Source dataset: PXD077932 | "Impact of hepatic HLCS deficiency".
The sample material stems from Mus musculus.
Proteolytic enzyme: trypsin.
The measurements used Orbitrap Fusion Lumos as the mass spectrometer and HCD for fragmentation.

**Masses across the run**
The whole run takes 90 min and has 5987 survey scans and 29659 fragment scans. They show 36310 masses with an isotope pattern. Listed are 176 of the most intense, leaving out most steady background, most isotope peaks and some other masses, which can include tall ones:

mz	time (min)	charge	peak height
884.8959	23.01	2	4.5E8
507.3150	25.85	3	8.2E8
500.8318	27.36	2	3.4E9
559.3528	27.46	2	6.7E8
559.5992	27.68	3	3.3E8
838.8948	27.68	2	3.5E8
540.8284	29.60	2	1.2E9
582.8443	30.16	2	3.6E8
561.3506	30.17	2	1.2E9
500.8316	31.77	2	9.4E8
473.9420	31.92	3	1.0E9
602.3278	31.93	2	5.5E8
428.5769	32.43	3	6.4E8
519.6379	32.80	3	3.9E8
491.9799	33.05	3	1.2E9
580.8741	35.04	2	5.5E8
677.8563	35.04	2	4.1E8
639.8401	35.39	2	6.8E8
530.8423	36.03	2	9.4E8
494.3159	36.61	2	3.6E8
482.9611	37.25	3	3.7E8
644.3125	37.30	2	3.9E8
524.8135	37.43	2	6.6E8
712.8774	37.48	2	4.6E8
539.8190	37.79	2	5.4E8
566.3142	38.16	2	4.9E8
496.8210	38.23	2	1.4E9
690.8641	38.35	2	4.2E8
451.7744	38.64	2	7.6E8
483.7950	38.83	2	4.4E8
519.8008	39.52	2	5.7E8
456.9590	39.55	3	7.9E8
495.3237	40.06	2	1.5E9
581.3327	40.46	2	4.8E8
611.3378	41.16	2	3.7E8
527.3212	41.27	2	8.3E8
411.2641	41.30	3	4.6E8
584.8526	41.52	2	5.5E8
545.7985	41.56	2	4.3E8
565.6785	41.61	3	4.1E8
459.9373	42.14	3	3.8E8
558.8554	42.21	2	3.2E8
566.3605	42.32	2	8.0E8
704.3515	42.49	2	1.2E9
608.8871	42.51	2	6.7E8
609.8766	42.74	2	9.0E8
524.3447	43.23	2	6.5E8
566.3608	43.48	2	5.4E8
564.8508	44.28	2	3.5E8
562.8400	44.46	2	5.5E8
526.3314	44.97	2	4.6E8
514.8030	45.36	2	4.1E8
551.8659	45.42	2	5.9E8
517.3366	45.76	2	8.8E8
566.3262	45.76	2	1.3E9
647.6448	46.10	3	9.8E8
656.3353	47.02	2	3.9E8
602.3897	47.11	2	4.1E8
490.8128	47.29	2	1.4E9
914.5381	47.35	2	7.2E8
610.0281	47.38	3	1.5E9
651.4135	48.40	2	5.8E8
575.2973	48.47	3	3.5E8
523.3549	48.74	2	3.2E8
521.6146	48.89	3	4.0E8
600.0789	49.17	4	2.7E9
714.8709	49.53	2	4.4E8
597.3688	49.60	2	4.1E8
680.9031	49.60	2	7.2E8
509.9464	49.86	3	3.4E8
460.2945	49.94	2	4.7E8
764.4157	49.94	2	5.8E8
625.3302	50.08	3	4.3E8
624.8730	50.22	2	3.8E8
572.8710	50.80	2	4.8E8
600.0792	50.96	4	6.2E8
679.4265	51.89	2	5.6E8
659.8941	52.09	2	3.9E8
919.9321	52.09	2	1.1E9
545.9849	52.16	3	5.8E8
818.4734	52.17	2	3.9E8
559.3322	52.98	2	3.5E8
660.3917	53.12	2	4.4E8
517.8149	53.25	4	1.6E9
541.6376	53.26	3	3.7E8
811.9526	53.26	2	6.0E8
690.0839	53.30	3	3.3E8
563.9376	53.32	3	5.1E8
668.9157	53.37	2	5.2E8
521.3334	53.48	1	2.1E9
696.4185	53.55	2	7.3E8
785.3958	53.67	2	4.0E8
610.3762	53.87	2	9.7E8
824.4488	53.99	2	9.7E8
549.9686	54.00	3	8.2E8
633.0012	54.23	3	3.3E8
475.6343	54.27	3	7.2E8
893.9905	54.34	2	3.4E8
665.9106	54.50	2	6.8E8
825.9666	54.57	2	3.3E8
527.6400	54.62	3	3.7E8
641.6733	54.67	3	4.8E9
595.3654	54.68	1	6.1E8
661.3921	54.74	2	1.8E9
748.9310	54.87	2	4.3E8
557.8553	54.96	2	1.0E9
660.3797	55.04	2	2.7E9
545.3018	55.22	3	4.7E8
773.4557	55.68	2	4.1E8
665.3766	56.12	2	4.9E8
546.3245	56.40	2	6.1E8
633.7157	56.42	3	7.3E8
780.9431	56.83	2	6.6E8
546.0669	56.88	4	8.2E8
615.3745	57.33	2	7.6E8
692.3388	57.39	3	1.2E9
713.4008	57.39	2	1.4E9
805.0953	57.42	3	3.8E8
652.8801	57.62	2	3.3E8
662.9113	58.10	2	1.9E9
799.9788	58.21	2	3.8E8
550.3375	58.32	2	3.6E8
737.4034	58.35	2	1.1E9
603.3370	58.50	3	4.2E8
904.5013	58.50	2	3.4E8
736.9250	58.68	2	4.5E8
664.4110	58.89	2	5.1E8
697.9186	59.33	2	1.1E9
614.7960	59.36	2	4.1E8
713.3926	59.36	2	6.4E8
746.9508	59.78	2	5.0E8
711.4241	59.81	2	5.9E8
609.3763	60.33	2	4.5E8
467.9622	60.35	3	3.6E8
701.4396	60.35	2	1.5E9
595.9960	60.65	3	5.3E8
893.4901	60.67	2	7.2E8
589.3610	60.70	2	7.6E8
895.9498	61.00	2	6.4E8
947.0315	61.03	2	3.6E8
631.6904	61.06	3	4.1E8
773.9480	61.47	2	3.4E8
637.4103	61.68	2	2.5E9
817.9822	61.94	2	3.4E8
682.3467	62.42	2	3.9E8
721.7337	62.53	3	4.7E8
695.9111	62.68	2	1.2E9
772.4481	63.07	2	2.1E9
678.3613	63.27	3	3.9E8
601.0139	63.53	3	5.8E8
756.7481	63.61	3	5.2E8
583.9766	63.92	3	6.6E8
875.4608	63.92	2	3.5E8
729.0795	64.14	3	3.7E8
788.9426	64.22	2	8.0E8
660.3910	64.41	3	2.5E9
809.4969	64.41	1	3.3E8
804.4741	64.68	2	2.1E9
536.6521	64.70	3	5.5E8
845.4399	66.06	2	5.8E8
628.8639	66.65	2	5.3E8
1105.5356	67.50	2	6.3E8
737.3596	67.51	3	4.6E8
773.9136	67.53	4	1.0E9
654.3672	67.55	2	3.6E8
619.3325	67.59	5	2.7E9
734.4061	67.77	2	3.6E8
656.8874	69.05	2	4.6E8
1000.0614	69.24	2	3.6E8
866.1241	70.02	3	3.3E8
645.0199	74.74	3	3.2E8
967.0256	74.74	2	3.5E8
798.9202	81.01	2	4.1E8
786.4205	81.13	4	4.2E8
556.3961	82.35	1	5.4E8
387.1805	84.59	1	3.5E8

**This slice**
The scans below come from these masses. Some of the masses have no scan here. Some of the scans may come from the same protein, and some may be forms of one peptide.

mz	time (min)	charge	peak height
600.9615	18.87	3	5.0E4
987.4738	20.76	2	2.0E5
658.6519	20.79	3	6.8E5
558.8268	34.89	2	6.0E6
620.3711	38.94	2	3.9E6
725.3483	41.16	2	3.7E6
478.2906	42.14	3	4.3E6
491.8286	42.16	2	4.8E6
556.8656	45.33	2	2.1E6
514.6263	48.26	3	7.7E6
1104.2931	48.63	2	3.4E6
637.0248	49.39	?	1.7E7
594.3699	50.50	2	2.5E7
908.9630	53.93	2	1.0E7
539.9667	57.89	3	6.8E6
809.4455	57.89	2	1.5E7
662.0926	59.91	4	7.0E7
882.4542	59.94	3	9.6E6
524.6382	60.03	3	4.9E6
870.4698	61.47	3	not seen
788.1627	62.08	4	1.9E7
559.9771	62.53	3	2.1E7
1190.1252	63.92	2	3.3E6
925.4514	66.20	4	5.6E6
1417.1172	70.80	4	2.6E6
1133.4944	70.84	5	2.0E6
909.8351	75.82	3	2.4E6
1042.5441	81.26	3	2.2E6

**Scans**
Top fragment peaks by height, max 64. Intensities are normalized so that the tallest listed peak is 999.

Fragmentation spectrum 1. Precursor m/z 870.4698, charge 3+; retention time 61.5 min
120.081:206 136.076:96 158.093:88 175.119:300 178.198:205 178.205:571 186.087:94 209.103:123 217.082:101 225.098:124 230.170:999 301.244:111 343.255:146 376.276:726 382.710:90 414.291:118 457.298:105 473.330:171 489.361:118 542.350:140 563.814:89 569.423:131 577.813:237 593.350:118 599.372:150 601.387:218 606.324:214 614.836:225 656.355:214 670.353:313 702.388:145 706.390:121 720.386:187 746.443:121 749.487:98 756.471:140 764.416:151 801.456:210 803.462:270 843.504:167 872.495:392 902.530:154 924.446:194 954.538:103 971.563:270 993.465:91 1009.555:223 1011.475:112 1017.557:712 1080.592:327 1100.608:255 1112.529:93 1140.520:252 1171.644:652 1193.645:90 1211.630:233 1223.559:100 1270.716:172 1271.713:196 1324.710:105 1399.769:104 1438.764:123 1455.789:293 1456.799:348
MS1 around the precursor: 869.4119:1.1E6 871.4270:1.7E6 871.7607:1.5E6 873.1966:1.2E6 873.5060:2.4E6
Peptide candidates: {"(tmt)-LAQGFGVDHGQVAEQSAGVLQLR": 0.99}
From: Malonyl-CoA decarboxylase, mitochondrial (Mlycd, Q99J39)
Peak labels: whole tag = 230.170; b8 = 1017.557; y11 = 1171.644; y14+i = 1456.799; b11^2 = 670.353; y1 = 175.119; y14 = 1455.789; b6 = 803.462; y9 = 971.563; y10 = 1100.608; b9^2 = 577.813; b10 = 1211.630; b10^2 = 606.324; immonium F = 120.081; y12+i = 1271.713; y12 = 1270.716; y8 = 843.504; b7 = 902.530; b4 = 599.372; b1 = 343.255; y7 = 756.471; b3 = 542.350; b12 = 1438.764; b5 = 746.443; b2 = 414.291; y9-NH3 = 954.538; internal QG = 186.087; y1-NH3 = 158.093

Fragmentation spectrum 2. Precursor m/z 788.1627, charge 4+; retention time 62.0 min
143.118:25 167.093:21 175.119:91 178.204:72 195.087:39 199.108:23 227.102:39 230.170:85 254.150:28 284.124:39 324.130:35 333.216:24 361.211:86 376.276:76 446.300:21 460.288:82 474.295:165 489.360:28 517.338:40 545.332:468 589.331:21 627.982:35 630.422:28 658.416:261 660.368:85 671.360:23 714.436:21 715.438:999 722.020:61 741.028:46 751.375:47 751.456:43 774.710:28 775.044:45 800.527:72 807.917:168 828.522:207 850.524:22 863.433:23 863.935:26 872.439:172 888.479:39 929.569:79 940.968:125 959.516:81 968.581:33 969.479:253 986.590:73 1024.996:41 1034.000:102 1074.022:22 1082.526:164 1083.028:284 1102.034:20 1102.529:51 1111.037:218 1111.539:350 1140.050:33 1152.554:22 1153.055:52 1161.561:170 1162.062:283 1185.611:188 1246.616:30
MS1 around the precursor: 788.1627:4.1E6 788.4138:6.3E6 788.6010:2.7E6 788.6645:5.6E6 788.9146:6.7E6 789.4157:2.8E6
Peptide candidates: {"(tmt)-MLALGITGPEGHELC(cam)RPEAVEAEATLR": 0.99}
From: Dihydropyrimidinase (Dpys, Q9EQF5)
Peak labels: b5 = 715.438; b3 = 545.332; y20^2+i = 1111.539; y19^2+i = 1083.028; y21^2+i = 1162.062; b4 = 658.416; y17^2 = 969.479; y20^2 = 1111.037; b6 = 828.522; y11 = 1185.611; y15^2 = 872.439; y21^2 = 1161.561; y14^2 = 807.917; b2 = 474.295; y19^2 = 1082.526; y16^2 = 940.968; y18^2 = 1034.000; y1 = 175.119; b1 = 361.211; whole tag = 230.170; y6 = 660.368; y4 = 460.288; y9 = 959.516; b7 = 929.569; b8 = 986.590; a6 = 800.527; y19^3 = 722.020; y21-NH3^2 = 1153.055; y20-NH3^2 = 1102.529; y13^2 = 751.375; y20^3 = 741.028; y21^3+i = 775.044; y18-H2O^2 = 1024.996; a3 = 517.338; internal PE = 227.102; internal GH = 195.087; y8 = 888.479; internal GPE = 284.124; internal EGH = 324.130; b8-H2O = 968.581; y23^2 = 1246.616; y21^3 = 774.710; a4 = 630.422; y15-H2O^2+i = 863.935; a1 = 333.216; internal PE-CO = 199.108; y15-H2O^2 = 863.433; y12^2 = 671.360; y19-NH3^2 = 1074.022; y21-H2O^2 = 1152.554; a2 = 446.300; internal GH-CO = 167.093; y5 = 589.331; y20-H2O^2 = 1102.034

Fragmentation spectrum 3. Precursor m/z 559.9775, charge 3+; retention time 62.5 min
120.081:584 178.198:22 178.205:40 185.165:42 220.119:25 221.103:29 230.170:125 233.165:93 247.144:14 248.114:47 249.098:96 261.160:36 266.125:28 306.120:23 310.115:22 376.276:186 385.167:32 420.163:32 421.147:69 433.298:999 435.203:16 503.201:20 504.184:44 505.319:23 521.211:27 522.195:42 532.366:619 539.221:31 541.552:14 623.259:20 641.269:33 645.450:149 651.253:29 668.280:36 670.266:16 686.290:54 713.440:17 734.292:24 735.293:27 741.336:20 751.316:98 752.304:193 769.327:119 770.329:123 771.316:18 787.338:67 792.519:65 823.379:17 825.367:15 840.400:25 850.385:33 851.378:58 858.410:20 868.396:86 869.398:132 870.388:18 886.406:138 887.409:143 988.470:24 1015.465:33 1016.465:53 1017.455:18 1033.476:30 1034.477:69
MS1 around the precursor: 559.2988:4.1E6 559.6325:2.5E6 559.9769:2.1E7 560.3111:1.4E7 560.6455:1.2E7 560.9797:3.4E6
Peptide candidates: {"QHGDTFTVFLVGK(tmt)": 0.99}
From: Cytochrome P450 7B1 (Cyp7b1, Q60991)
Peak labels: y2 = 433.298; y3 = 532.366; immonium F = 120.081; y1 = 376.276; y4 = 645.450; b8+i = 887.409; b8 = 886.406; whole tag = 230.170; b7-H2O = 769.327; b2-NH3 = 249.098; internal FL-CO = 233.165; b8-H2O = 868.396; b4-NH3 = 421.147; b7 = 787.338; y5 = 792.519; b6 = 686.290; b2-H2O = 248.114; b5-NH3 = 522.195; internal FL = 261.160; b6-H2O = 668.280; b9-H2O = 1015.465; b4-H2O = 420.163; b7-H2O^2 = 385.167; b5 = 539.221; b9 = 1033.476; b2 = 266.125; b5-H2O = 521.211; b3-NH3 = 306.120; internal HGD = 310.115; a8 = 858.410; internal VF = 247.144

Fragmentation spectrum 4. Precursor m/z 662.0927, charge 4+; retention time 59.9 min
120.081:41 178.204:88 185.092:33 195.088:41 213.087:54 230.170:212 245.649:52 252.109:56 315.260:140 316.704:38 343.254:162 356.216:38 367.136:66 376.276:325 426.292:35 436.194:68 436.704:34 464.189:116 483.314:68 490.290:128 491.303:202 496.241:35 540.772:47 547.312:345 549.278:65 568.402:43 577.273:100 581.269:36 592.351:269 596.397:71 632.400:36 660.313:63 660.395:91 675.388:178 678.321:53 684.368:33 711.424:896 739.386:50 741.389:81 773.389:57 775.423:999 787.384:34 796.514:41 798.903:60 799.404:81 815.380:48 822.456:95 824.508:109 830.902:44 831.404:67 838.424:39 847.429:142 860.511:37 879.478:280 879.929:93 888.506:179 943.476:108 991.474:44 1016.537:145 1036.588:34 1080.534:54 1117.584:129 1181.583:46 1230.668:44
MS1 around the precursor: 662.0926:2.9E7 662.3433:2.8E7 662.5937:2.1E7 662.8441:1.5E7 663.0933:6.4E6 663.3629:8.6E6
Peptide candidates: {"(tmt)-IM(ox)GLDLPDGGHLTHGFM(ox)TDK(tmt)": 0.99}
From: Serine hydroxymethyltransferase, cytosolic (Shmt1, P50431)
Peak labels: b5 = 775.423; b5-CH4SO = 711.424; b3 = 547.312; y1 = 376.276; y6-CH4SO = 879.478; y3 = 592.351; whole tag = 230.170; y2 = 491.303; b6 = 888.506; y4-CH4SO = 675.388; b1 = 343.254; y7-CH4SO = 1016.537; a1 = 315.260; y8-CH4SO = 1117.584; b2 = 490.290; internal PDGGH = 464.189; b6-CH4SO = 824.508; y6 = 943.476; internal PDGGHL = 577.273; y5-CH4SO = 822.456; b4 = 660.395; y12-CH4SO^2 = 741.389; y13-CH4SO^2+i = 799.404; b4-CH4SO = 596.397; b3-CH4SO = 483.314; y13^2+i = 831.404; internal DGGH = 367.136; y13-CH4SO^2 = 798.903; y12^2 = 773.389; internal GGH = 252.109; y7 = 1080.534; internal PD = 213.087; y4 = 739.386; y7^2 = 540.772; y8 = 1181.583; y13^2 = 830.902; y9-CH4SO = 1230.668; immonium F = 120.081; internal GH = 195.088; a6 = 860.511; a4 = 632.400; b2-CH4SO = 426.292; b8-CH4SO = 1036.588; internal PD-CO = 185.092

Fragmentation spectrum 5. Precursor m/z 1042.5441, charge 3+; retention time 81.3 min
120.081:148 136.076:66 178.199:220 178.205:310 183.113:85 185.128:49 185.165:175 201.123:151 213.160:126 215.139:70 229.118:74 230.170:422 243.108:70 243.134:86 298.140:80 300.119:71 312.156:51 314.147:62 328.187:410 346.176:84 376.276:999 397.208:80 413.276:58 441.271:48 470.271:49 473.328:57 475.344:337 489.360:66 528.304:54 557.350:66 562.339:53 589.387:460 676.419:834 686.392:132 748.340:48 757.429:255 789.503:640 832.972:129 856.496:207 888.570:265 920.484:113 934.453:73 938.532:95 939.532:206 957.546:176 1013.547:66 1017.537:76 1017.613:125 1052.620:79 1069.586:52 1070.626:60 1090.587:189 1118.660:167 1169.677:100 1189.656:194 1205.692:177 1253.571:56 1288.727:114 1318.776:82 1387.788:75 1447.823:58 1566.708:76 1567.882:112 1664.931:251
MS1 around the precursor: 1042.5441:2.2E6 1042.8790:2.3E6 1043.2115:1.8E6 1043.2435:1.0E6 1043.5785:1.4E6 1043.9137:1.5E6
Peptide candidates: {"LVDISYGGENGFNQAIELSTEVLSNVK(tmt)": 0.99}
From: Eukaryotic peptide chain release factor subunit 1 (Etf1, Q8BWY3)
Peak labels: y1 = 376.276; y4 = 676.419; y5 = 789.503; y3 = 589.387; whole tag = 230.170; b3 = 328.187; y2 = 475.344; y6 = 888.570; y9 = 1205.692; a2 = 185.165; y8 = 1118.660; internal IS = 201.123; immonium F = 120.081; b2 = 213.160; y7 = 1017.613; internal IE = 243.134; internal IS-H2O = 183.113; y10 = 1318.776; internal DI = 229.118; b9 = 934.453; internal IE-CO = 215.139; internal NQ = 243.108; immonium Y = 136.076; internal NQA = 314.147; y11 = 1447.823; a4 = 413.276; b5 = 528.304; internal AI = 185.128; b4 = 441.271

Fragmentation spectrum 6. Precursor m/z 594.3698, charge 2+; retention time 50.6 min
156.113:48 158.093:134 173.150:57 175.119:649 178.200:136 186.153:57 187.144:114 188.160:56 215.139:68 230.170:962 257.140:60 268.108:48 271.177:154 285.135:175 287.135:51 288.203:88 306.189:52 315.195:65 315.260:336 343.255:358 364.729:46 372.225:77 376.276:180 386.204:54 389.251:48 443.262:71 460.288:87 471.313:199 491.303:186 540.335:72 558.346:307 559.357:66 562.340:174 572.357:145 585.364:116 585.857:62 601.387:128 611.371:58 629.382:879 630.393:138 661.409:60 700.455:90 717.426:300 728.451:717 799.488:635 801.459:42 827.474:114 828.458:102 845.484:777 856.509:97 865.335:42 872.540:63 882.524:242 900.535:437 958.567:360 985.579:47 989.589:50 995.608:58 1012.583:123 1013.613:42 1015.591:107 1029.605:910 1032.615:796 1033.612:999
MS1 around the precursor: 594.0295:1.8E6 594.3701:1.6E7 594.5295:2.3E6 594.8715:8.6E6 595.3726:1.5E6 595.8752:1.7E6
Peptide candidates: {"(tmt)-IQSAVATLR": 0.99}
From: Serine hydroxymethyltransferase, cytosolic (Shmt1, P50431)
Peak labels: whole tag = 230.170; b4 = 629.382; y8 = 845.484; b5 = 728.451; y1 = 175.119; b6 = 799.488; b7 = 900.535; b1 = 343.255; a1 = 315.260; b3 = 558.346; y7 = 717.426; b7-H2O = 882.524; b2 = 471.313; y2-NH3 = 271.177; y6 = 630.393; y1-NH3 = 158.093; a4 = 601.387; precursor-H2O^2 = 585.364; y8-H2O = 827.474; internal TL-CO = 187.144; y8-NH3 = 828.458; a5 = 700.455; y2 = 288.203; y4 = 460.288; y3-NH3 = 372.225; b3-H2O = 540.335; y4-NH3 = 443.262; internal TL = 215.139; y5 = 559.357; a7 = 872.540; precursor-NH3^2 = 585.857; b4-H2O = 611.371; b8-H2O = 995.608; internal QSAV = 386.204; internal QSA = 287.135; y3 = 389.251; b8 = 1013.613

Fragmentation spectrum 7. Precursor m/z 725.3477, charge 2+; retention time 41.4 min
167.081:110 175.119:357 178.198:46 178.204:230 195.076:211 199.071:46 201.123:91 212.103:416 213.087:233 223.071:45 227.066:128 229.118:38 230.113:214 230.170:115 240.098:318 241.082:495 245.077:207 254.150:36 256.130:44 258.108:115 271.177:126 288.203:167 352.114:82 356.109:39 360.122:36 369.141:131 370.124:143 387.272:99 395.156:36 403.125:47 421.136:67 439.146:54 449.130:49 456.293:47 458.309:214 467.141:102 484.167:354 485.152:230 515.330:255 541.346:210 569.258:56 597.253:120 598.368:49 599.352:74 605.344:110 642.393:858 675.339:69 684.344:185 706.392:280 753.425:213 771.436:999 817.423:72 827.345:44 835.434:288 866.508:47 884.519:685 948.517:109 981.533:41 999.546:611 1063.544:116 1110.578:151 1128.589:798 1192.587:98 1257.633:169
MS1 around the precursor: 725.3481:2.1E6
Peptide candidates: {"QEEDLETM(ox)AVLR": 0.99}
From: Optineurin (Optn, Q8K3K8)
Peak labels: y7-CH4SO = 771.436; y6-CH4SO = 642.393; y10-CH4SO = 1128.589; y8-CH4SO = 884.519; y9-CH4SO = 999.546; b2-NH3 = 241.082; y1 = 175.119; b4-H2O = 484.167; b2-H2O = 240.098; y7 = 835.434; y6 = 706.392; b4-NH3 = 485.152; a2 = 230.113; y4 = 458.309; y5-CH4SO = 541.346; y11-CH4SO = 1257.633; y2 = 288.203; b3-NH3 = 370.124; b3-H2O = 369.141; y2-NH3 = 271.177; b5-H2O = 597.253; y9 = 1063.544; b2 = 258.108; y5 = 605.344; y8 = 948.517; y3 = 387.272; y10 = 1192.587; y7-H2O = 817.423; b7-H2O = 827.345

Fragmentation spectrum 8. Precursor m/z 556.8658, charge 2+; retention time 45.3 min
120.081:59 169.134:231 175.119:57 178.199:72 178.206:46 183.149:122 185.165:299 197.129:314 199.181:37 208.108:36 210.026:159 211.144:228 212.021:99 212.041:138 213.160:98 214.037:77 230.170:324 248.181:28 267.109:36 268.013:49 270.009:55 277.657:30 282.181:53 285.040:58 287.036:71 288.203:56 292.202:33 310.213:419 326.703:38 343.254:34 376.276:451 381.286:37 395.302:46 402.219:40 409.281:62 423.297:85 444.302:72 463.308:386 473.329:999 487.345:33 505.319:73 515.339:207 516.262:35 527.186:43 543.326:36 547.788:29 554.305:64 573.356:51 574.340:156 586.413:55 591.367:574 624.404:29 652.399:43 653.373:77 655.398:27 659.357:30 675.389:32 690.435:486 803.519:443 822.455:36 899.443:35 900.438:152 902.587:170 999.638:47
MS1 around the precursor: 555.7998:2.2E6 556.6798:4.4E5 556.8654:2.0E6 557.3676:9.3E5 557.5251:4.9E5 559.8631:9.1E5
Peptide candidates: {"IPVLVQSK(tmt)": 0.99}
From: GTP-binding protein 1 (Gtpbp1, O08582)
Peak labels: y3 = 591.367; y4 = 690.435; y1 = 376.276; y5 = 803.519; b3 = 310.213; y2 = 463.308; whole tag = 230.170; internal PV = 197.129; internal VL-CO = 185.165; internal PV-CO = 169.134; b2 = 211.144; y6 = 902.587; y3-NH3 = 574.340; a2 = 183.149; internal VL = 213.160; b4 = 423.297; internal PVLV = 409.281; y3-H2O = 573.356; y7 = 999.638; a4 = 395.302; b3-H2O = 292.202

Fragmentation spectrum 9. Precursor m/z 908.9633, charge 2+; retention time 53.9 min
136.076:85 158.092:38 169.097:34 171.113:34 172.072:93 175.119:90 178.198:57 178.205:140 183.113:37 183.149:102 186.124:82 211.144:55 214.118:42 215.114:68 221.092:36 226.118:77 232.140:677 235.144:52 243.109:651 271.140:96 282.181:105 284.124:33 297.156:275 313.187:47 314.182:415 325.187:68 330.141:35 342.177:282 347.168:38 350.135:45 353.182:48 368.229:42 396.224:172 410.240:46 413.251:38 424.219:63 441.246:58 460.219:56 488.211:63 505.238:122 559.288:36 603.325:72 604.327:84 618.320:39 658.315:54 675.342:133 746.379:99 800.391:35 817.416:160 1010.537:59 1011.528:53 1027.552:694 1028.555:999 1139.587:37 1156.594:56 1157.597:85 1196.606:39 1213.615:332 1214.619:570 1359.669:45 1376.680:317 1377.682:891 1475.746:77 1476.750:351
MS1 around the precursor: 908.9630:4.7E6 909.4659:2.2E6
Peptide candidates: {"AGNVVYGEPIAAGLGTDGR": 0.99}
From: Dihydropyrimidinase (Dpys, Q9EQF5)
Peak labels: y11 = 1027.552; y2 = 232.140; b3 = 243.109; a4 = 314.182; y13 = 1213.615; y14 = 1376.680; b4 = 342.177; y9 = 817.416; y7 = 675.342; y5 = 505.238; internal PIA = 282.181; internal PI-CO = 183.149; y8 = 746.379; internal GNV = 271.140; internal GN = 172.072; y1 = 175.119; immonium Y = 136.076; internal NV-CO = 186.124; y15 = 1475.746; a3 = 215.114; b5-NH3 = 424.219; y5-NH3 = 488.211; b5 = 441.246; y12 = 1156.594; internal PI = 211.144; y7-NH3 = 658.315; internal NVV = 313.187; internal PIAAG = 410.240; internal YGE = 350.135; internal NV = 214.118; y6 = 618.320; a5 = 413.251; y3 = 347.168; y1-NH3 = 158.092; internal YG = 221.092; y9-NH3 = 800.391; y3-NH3 = 330.141; internal GL = 171.113; internal GEP = 284.124

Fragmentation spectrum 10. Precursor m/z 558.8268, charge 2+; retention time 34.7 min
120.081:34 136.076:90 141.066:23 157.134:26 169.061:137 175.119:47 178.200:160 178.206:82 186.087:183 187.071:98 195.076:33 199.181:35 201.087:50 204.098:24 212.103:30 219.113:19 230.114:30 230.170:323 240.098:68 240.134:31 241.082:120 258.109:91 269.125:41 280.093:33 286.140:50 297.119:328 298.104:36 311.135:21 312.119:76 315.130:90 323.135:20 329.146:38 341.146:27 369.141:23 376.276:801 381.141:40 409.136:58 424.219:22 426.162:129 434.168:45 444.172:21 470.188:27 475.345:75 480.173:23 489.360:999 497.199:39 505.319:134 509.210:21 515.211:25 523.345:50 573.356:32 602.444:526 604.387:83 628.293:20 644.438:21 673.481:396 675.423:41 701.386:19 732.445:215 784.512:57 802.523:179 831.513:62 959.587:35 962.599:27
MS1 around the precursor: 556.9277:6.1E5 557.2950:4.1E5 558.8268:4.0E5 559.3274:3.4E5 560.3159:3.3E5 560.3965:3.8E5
Peptide candidates: {"EGQEAILK(tmt)": 0.99}
From: m7GpppX diphosphatase (Dcps, Q9DAR7)
Peak labels: y2 = 489.360; y1 = 376.276; y3 = 602.444; y4 = 673.481; b3-H2O = 297.119; whole tag = 230.170; internal GQ = 186.087; y5 = 802.523; b2-H2O = 169.061; b4-H2O = 426.162; b2 = 187.071; internal QE = 258.109; b3 = 315.130; internal QE-H2O = 240.098; y5-H2O = 784.512; internal EA = 201.087; b5-H2O = 497.199; internal QEA = 329.146; b3-NH3 = 298.104; internal QE-CO = 230.114; b5 = 515.211; internal QEA-H2O = 311.135; b4 = 444.172; b6 = 628.293

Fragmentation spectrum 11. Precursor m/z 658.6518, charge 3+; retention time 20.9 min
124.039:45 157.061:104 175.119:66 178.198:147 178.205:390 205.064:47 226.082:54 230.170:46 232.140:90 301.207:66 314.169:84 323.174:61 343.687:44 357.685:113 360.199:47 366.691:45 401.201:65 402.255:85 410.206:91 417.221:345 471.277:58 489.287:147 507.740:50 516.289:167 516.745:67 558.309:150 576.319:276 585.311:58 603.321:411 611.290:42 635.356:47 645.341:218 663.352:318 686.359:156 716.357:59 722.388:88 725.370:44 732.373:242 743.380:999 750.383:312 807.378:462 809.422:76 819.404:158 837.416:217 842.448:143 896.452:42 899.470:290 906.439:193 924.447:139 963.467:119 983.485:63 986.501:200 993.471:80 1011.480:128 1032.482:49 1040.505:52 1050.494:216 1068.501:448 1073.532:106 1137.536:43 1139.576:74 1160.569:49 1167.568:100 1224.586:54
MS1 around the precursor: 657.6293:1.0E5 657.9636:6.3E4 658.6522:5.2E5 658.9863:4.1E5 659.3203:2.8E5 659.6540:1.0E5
Peptide candidates: {"(tmt)-ATSSSSSSSGVGM(ox)SVGQGR": 0.99}
From: Lamin-B2 (Lmnb2, P21619)
Peak labels: y8-CH4SO = 743.380; y8 = 807.378; b10 = 1068.501; y6 = 603.321; y4 = 417.221; b5 = 663.352; b6 = 750.383; y10-CH4SO = 899.470; b4 = 576.319; b6-H2O = 732.373; b5-H2O = 645.341; b7 = 837.416; y11 = 1050.494; y11-CH4SO = 986.501; y9 = 906.439; y5 = 516.289; b7-H2O = 819.404; y7-CH4SO = 686.359; b4-H2O = 558.309; b3 = 489.287; y9-CH4SO = 842.448; b8 = 924.447; b9 = 1011.480; y10 = 963.467; y12-CH4SO = 1073.532; b11 = 1167.568; y2 = 232.140; a6 = 722.388; b2 = 402.255; b9-H2O = 993.471; a7 = 809.422; a11 = 1139.576; y11-H2O^2 = 516.745; b1 = 301.207; y1 = 175.119; a9 = 983.485; b3-H2O = 471.277; y6-H2O = 585.311; b12 = 1224.586; a10 = 1040.505; y11-H2O = 1032.482; y13-CH4SO = 1160.569; internal GM(ox) = 205.064; a5 = 635.356; y3 = 360.199; whole tag = 230.170; y12 = 1137.536; a8 = 896.452

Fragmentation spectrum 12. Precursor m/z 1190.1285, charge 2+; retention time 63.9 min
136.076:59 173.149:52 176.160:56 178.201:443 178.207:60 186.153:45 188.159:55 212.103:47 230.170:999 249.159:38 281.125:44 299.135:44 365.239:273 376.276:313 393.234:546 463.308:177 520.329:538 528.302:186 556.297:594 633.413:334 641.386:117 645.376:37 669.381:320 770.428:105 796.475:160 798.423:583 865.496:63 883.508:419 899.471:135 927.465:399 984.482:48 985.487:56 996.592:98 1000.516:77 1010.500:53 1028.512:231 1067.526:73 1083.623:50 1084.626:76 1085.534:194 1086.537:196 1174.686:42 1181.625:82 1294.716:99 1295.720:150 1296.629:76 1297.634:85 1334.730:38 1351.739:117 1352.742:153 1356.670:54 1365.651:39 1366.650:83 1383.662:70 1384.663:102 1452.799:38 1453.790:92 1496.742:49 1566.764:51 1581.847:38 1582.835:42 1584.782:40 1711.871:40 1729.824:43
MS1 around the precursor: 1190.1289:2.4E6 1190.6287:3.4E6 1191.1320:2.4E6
Peptide candidates: {"(tmt)-YYLEETGPNSISYLGSK(tmt)": 0.99}
From: Malonyl-CoA decarboxylase, mitochondrial (Mlycd, Q99J39)
Peak labels: whole tag = 230.170; b2 = 556.297; b4 = 798.423; b1 = 393.234; y3 = 520.329; y6 = 883.508; b5 = 927.465; y4 = 633.413; b3 = 669.381; y1 = 376.276; a1 = 365.239; b6 = 1028.512; b7+i = 1086.537; b7 = 1085.534; a2 = 528.302; y2 = 463.308; y5 = 796.475; y11+i = 1352.742; y10+i = 1295.720; a5 = 899.471; y11 = 1351.739; a3 = 641.386; a4 = 770.428; b10+i = 1384.663; y10 = 1294.716; y7 = 996.592; b9+i = 1297.634; a6 = 1000.516; b9 = 1296.629; b7-H2O = 1067.526; b10 = 1383.662; y6-H2O = 865.496; immonium Y = 136.076; b6-H2O = 1010.500; b12-NH3 = 1566.764; y8 = 1083.623; b11 = 1496.742; internal PN = 212.103; internal PNS-H2O = 281.125; internal PNS = 299.135; b13-NH3 = 1729.824; b10-H2O = 1365.651; y12 = 1452.799

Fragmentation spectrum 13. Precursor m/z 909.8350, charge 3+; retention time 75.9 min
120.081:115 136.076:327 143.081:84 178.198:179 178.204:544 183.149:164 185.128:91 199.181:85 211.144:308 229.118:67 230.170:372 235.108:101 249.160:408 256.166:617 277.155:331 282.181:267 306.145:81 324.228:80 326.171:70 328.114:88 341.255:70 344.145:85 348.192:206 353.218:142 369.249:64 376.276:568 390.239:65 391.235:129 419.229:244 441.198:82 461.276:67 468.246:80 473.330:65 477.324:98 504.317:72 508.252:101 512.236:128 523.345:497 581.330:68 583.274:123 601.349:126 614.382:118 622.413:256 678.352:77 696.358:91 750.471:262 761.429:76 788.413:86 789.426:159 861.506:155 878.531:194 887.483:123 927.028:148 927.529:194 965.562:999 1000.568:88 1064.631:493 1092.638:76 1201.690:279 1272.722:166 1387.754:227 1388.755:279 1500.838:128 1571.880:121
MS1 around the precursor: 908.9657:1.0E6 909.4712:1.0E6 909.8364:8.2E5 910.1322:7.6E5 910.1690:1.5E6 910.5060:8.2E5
Peptide candidates: {"AAIYLLDDPLAALDAHVSQQVFK(tmt)": 0.99}
From: ATP-binding cassette sub-family C member 6 (Abcc6, Q9R1S7)
Peak labels: y6 = 965.562; b3 = 256.166; y1 = 376.276; y2 = 523.345; y7 = 1064.631; internal IY-CO = 249.160; whole tag = 230.170; internal IY = 277.155; immonium Y = 136.076; internal PL = 211.144; y10+i = 1388.755; y8 = 1201.690; internal PLA = 282.181; y4 = 750.471; y3 = 622.413; b4 = 419.229; y10 = 1387.754; internal AIY = 348.192; y15^2+i = 927.529; y5 = 878.531; y9 = 1272.722; internal PL-CO = 183.149; y5-NH3 = 861.506; y15^2 = 927.028; internal PLAA = 353.218; a4 = 391.235; y11 = 1500.838; y8^2 = 601.349; y12 = 1571.880; immonium F = 120.081; internal AI = 185.128; internal DDP = 328.114; internal LDD = 344.145; b2 = 143.081; internal LDDP = 441.198; internal DPL = 326.171; internal PLAALD = 581.330; internal AIYL = 461.276; internal LD = 229.118; internal IYL = 390.239; internal LAAL = 369.249

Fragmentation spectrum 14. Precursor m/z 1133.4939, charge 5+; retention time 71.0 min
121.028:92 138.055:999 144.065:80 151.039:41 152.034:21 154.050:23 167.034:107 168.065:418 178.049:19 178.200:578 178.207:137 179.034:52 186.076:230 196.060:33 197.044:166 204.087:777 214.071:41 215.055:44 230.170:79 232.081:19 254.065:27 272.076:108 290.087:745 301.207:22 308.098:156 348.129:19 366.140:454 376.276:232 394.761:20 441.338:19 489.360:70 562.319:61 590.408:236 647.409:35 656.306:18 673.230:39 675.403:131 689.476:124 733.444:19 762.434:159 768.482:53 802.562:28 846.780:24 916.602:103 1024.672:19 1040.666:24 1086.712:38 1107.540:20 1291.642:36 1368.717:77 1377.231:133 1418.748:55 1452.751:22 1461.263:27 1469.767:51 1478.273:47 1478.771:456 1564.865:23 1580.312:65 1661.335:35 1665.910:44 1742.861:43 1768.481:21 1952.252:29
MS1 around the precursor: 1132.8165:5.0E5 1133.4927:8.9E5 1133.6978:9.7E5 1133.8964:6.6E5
Peptide candidates: unassigned

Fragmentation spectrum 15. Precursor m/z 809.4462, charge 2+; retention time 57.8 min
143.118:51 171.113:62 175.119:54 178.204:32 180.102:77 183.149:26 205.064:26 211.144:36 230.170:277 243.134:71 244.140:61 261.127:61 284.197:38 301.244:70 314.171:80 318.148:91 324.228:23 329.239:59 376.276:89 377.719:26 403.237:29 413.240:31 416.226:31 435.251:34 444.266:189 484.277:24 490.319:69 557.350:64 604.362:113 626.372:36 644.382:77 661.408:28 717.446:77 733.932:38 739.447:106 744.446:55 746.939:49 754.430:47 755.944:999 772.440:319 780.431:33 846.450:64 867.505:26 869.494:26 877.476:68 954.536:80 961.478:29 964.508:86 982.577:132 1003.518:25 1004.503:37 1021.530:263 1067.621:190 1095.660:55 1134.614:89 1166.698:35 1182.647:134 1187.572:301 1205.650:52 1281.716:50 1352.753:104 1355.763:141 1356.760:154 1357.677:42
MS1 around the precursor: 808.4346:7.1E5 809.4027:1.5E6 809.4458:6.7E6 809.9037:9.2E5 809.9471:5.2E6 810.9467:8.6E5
Peptide candidates: {"AVLEALGSC(cam)LNNK(tmt)": 0.99}
From: Serine hydroxymethyltransferase, cytosolic (Shmt1, P50431)
Peak labels: whole tag = 230.170; y7 = 1021.530; y3 = 604.362; y8 = 1134.614; y1 = 376.276; y6 = 964.508; y4 = 717.446; y2 = 490.319; y5 = 877.476; b2 = 171.113; y9 = 1205.650; a2 = 143.118; b3 = 284.197; y7-NH3 = 1004.503; b4 = 413.240; y7-H2O = 1003.518; b5 = 484.277

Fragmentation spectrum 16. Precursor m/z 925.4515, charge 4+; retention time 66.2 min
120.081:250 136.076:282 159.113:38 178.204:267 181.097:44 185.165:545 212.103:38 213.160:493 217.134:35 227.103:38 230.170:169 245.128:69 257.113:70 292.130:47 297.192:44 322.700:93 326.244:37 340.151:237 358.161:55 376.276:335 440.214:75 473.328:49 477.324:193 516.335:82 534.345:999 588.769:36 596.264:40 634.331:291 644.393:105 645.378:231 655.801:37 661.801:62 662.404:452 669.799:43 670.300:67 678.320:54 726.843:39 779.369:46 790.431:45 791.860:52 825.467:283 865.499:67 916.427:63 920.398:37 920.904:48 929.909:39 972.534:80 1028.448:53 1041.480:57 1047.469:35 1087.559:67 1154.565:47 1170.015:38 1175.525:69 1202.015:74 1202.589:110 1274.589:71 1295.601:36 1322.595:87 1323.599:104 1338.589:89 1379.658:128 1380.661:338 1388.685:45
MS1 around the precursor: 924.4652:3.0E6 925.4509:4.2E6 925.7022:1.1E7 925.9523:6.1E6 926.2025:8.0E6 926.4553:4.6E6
Peptide candidates: {"LVLPGGIDTHTHM(ox)QFPFMGSQSVDDFYQGTK(tmt)": 0.50, "LVLPGGIDTHTHMQFPFM(ox)GSQSVDDFYQGTK(tmt)": 0.25, "LVLP(ox)GGIDTHTHMQFPFMGSQSVDDFYQGTK(tmt)": 0.15}
From: Dihydropyrimidinase (Dpys, Q9EQF5)
Peak labels (first sequence): y3 = 534.345; a2 = 185.165; b2 = 213.160; y4 = 662.404; y1 = 376.276; y5 = 825.467; immonium Y = 136.076; immonium F = 120.081; y4-NH3 = 645.378; y2 = 477.324; whole tag = 230.170; y8 = 1202.589; y4-H2O = 644.393; y4-H2O^2 = 322.700; y3-H2O = 516.335; y6 = 972.534; internal PGGID = 440.214; internal FP = 245.128; y7 = 1087.559; internal YQ = 292.130; internal PGG = 212.103; b3 = 326.244; internal FP-CO = 217.134

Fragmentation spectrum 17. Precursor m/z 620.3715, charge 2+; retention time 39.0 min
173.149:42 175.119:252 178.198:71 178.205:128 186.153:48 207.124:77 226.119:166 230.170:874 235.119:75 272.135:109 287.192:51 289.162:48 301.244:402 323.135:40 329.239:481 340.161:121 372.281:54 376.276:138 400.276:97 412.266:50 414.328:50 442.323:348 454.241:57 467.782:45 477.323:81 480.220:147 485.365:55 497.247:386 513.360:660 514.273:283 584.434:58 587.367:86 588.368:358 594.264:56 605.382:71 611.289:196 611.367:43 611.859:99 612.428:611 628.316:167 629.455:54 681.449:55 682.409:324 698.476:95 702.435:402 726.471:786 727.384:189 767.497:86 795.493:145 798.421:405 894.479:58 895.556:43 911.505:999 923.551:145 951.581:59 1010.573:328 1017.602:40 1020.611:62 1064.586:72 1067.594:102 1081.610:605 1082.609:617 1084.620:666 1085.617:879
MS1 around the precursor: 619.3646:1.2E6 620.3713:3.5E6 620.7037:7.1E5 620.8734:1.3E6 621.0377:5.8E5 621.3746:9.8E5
Peptide candidates: {"(tmt)-VLAVNPQNR": 0.99}
From: Peptidyl-prolyl cis-trans isomerase FKBP5 (Fkbp5, Q64378)
Peak labels: y8 = 911.505; whole tag = 230.170; b5 = 726.471; b3 = 513.360; b4 = 612.428; b1 = 329.239; y7 = 798.421; a1 = 301.244; y4-NH3 = 497.247; b2 = 442.323; y4 = 514.273; y1 = 175.119; y5-NH3 = 611.289; y6 = 727.384; y5 = 628.316; internal PQ = 226.119; internal NPQ = 340.161; y2-NH3 = 272.135; precursor-NH3^2 = 611.859; a5 = 698.476; b7 = 951.581; y8-NH3 = 894.479; a4 = 584.434; a3 = 485.365; a2 = 414.328; y2 = 289.162; precursor-H2O^2 = 611.367

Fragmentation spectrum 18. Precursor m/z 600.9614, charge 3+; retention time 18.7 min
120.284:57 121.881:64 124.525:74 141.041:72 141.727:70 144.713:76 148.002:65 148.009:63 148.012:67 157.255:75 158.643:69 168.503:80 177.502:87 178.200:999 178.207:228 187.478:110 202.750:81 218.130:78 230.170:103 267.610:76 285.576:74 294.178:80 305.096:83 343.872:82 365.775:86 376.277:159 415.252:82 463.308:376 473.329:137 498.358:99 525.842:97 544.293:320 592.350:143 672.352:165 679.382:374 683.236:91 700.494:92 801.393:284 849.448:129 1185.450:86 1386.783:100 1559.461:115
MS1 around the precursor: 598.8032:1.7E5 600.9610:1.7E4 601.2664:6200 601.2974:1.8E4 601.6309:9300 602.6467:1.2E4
Peptide candidates: {"(tmt)-AGGEQESSM(ox)SESK(tmt)": 0.99}
From: NK-tumor recognition protein (Nktr, P30415)
Peak labels: y2 = 463.308; y4 = 679.382; b4 = 544.293; b6 = 801.393; b5 = 672.352; y1 = 376.277; y3 = 592.350; y6-CH4SO = 849.448; whole tag = 230.170; b3 = 415.252

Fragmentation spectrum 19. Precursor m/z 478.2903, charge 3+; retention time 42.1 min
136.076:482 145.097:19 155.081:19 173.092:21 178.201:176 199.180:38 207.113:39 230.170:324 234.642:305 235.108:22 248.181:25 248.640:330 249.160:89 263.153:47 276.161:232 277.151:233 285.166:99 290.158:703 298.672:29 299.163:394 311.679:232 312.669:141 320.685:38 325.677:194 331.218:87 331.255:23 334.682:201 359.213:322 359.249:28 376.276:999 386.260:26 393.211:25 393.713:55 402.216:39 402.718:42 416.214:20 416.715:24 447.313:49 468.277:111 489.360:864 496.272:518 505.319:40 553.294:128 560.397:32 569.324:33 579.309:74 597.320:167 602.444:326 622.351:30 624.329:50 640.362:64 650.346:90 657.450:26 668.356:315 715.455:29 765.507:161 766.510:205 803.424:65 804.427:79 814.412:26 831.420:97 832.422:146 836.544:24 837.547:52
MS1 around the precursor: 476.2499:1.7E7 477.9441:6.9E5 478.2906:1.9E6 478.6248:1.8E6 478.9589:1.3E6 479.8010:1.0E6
Peptide candidates: {"(tmt)-EHTAYLIK(tmt)": 0.99}
From: Cytochrome b-c1 complex subunit 1, mitochondrial (Uqcrc1, Q9CZ13)
Peak labels: y1 = 376.276; y2 = 489.360; b3-H2O^2 = 290.158; b2 = 496.272; immonium Y = 136.076; b3^2 = 299.163; b2^2 = 248.640; y3 = 602.444; whole tag = 230.170; b1 = 359.213; b4 = 668.356; b4^2 = 334.682; b4-H2O^2 = 325.677; b3 = 597.320; y4 = 765.507; a2 = 468.277; b5 = 831.420; b4-H2O = 650.346; a1 = 331.218; b3-H2O = 579.309; a5 = 803.424; a4 = 640.362; internal AY-CO = 207.113; a3 = 569.324; y1-NH3 = 359.249; y5 = 836.544; internal AY = 235.108; internal TA = 173.092; b5^2 = 416.214; internal TA-CO = 145.097; internal TA-H2O = 155.081

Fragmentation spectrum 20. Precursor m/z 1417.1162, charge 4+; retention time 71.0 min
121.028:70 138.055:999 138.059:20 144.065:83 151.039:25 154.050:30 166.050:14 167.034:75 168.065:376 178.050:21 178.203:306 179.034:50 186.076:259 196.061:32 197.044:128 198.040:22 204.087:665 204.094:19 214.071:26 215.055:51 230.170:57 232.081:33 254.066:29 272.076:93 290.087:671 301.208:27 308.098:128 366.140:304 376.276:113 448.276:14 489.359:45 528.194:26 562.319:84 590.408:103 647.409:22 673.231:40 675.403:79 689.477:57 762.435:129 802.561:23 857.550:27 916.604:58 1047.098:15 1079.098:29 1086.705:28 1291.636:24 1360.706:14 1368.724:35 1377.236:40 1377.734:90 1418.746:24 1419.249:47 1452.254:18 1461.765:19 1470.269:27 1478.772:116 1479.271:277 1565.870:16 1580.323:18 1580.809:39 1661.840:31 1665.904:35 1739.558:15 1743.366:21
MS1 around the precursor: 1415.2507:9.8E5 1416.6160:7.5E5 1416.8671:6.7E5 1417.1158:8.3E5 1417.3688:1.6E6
Peptide candidates: {"(tmt)-AFNISPNDTSSGSC(cam)GINLVTLK(tmt) with an N-glycan of about 2910 Da, composition not settled, taking the precursor as the M+2 isotope peak": 0.90}
From: Lysosome-associated membrane glycoprotein 1 (Lamp1, P11438)
Peak labels: HexNAc fragment oxonium = 138.055; NeuGc-H2O oxonium = 290.087; HexNAc oxonium = 204.087; HexNAc-2H2O oxonium = 168.065; HexHexNAc oxonium = 366.140; Y1^2+i = 1479.271; HexNAc-H2O oxonium = 186.076; b5 = 762.435; NeuGc oxonium = 308.098; Y1^2 = 1478.772; y1 = 376.276; y3 = 590.408; Y0^2+i = 1377.734; b3 = 562.319; HexNAc fragment oxonium = 144.065; b4 = 675.403; y6 = 916.604; whole tag = 230.170; y4 = 689.477; y2 = 489.359; Y0^2 = 1377.236; y14 = 1665.904; y8 = 1086.705; b1 = 301.208; Hex2HexNAc oxonium = 528.194; y5 = 802.561; a4 = 647.409; Y2^2 = 1580.323; b2 = 448.276

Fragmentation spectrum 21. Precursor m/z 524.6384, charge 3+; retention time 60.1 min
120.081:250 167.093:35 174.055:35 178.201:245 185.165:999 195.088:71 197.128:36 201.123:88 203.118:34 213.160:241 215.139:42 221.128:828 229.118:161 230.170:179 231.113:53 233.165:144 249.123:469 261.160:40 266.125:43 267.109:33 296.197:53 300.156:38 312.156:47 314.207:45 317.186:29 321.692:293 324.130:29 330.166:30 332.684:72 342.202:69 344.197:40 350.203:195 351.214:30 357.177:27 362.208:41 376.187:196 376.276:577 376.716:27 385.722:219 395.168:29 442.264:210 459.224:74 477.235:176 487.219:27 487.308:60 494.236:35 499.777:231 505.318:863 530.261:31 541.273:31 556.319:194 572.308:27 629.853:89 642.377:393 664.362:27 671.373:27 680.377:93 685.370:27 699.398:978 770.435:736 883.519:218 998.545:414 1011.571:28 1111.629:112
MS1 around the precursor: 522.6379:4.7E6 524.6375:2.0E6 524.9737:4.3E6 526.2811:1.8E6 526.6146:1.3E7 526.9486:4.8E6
Peptide candidates: {"VITFIDLAGHEK(tmt)": 0.99}
From: GTP-binding protein 1 (Gtpbp1, O08582)
Peak labels: a2 = 185.165; y4 = 699.398; y2 = 505.318; internal TF-CO = 221.128; y5 = 770.435; y1 = 376.276; internal TF = 249.123; y7 = 998.545; y3 = 642.377; y3^2 = 321.692; immonium F = 120.081; b2 = 213.160; y7^2 = 499.777; y5^2 = 385.722; y6 = 883.519; y6^2 = 442.264; internal FID = 376.187; y4^2 = 350.203; y8^2 = 556.319; whole tag = 230.170; internal TFID = 477.235; internal ID = 229.118; internal FI-CO = 233.165; y8 = 1111.629; y10^2 = 680.377; y9^2 = 629.853; internal ID-CO = 201.123; internal GH = 195.088; internal IDL = 342.202; y2-H2O = 487.308; internal TF-H2O = 231.113; b3-H2O = 296.197; b3 = 314.207; internal AGH = 266.125; internal IT = 215.139; internal ITF = 362.208; internal ITF-H2O = 344.197; internal FI = 261.160; internal DLA = 300.156; internal IT-H2O = 197.128; internal GH-CO = 167.093; internal HE = 267.109; internal AGHE = 395.168; internal GHE = 324.130; b6-H2O = 671.373; internal DLAG = 357.177; y5-H2O^2 = 376.716

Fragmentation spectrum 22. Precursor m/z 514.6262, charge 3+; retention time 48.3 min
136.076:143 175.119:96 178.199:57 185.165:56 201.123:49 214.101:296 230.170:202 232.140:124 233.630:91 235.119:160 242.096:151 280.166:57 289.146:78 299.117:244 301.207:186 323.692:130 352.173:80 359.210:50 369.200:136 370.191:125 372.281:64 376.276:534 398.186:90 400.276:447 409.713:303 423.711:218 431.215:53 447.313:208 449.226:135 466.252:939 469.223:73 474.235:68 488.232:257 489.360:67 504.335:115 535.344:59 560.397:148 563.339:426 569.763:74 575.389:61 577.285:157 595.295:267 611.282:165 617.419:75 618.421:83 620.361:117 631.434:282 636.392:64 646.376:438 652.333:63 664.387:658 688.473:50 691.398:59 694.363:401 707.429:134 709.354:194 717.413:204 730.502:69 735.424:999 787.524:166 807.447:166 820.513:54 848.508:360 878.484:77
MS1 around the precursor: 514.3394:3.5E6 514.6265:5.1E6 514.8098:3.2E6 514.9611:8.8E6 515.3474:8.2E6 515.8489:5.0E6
Peptide candidates: {"(tmt)-AVYTALVEPHGR": 0.99}
From: Serine hydroxymethyltransferase, cytosolic (Shmt1, P50431)
Peak labels: b5 = 735.424; y4 = 466.252; b4 = 664.387; b2 = 400.276; b4-H2O = 646.376; b3 = 563.339; y6 = 694.363; b6 = 848.508; y5 = 595.295; b5-H2O = 717.413; whole tag = 230.170; b1 = 301.207; y7 = 807.447; internal PH = 235.119; y5-H2O = 577.285; immonium Y = 136.076; y3 = 369.200; y4-NH3 = 449.226; a5 = 707.429; y2 = 232.140; y1 = 175.119; y4^2 = 233.630; y3-NH3 = 352.173; y5-H2O^2 = 289.146; y8 = 878.484; a4 = 636.392; a2 = 372.281; a3 = 535.344; a6 = 820.513

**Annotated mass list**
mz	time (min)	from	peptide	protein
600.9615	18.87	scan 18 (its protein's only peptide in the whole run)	(tmt)-AGGEQESSM(ox)SESK(tmt)	Nktr (rests on one peptide)
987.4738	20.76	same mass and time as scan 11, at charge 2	(tmt)-ATSSSSSSSGVGM(ox)SVGQGR	Lmnb2
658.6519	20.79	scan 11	(tmt)-ATSSSSSSSGVGM(ox)SVGQGR	Lmnb2
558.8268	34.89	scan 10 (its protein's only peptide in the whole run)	EGQEAILK(tmt)	Dcps (rests on one peptide)
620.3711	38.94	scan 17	(tmt)-VLAVNPQNR	Fkbp5
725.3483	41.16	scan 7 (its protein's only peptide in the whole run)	QEEDLETM(ox)AVLR	Optn (rests on one peptide)
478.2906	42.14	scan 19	(tmt)-EHTAYLIK(tmt)	Uqcrc1
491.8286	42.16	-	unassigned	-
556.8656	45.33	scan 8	IPVLVQSK(tmt)	Gtpbp1
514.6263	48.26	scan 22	(tmt)-AVYTALVEPHGR	Shmt1
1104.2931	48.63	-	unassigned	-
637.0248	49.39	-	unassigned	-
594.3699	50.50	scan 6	(tmt)-IQSAVATLR	Shmt1
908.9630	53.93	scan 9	AGNVVYGEPIAAGLGTDGR	Dpys
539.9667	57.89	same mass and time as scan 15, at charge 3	AVLEALGSC(cam)LNNK(tmt)	Shmt1
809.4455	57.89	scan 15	AVLEALGSC(cam)LNNK(tmt)	Shmt1
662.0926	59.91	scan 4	(tmt)-IM(ox)GLDLPDGGHLTHGFM(ox)TDK(tmt)	Shmt1
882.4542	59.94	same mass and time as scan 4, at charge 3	(tmt)-IM(ox)GLDLPDGGHLTHGFM(ox)TDK(tmt)	Shmt1
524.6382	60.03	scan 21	VITFIDLAGHEK(tmt)	Gtpbp1
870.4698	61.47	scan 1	(tmt)-LAQGFGVDHGQVAEQSAGVLQLR	Mlycd
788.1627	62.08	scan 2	(tmt)-MLALGITGPEGHELC(cam)RPEAVEAEATLR	Dpys
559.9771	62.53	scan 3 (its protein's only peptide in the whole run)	QHGDTFTVFLVGK(tmt)	Cyp7b1 (rests on one peptide)
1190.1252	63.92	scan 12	(tmt)-YYLEETGPNSISYLGSK(tmt)	Mlycd
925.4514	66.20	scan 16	LVLPGGIDTHTHM(ox)QFPFMGSQSVDDFYQGTK(tmt) (site uncertain)	Dpys
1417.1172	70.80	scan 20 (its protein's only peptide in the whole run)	(tmt)-AFNISPNDTSSGSC(cam)GINLVTLK(tmt) with an N-glycan of about 2910 Da, composition not settled, taking the precursor as the M+2 isotope peak	Lamp1 (rests on one peptide)
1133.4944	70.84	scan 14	unassigned	-
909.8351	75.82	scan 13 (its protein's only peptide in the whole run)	AAIYLLDDPLAALDAHVSQQVFK(tmt)	Abcc6 (rests on one peptide)
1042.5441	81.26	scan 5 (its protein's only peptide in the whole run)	LVDISYGGENGFNQAIELSTEVLSNVK(tmt)	Etf1 (rests on one peptide)

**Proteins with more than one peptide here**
- Scans 1 and 12: 2 peptides of Malonyl-CoA decarboxylase, mitochondrial (Mlycd, Q99J39). These scans cover residues 90-112 and 455-471 of its 492 residues.
- Scans 2, 9 and 16: 3 peptides of Dihydropyrimidinase (Dpys, Q9EQF5). These scans cover residues 58-88, 206-232 and 264-282 of its 519 residues.
- Scans 4, 6, 15 and 22: 4 peptides of Serine hydroxymethyltransferase, cytosolic (Shmt1, P50431). These scans cover residues 54-66, 120-151 and 452-460 of its 478 residues.
- Scans 8 and 21: 2 peptides of GTP-binding protein 1 (Gtpbp1, O08582). These scans cover residues 247-258 and 337-344 of its 668 residues.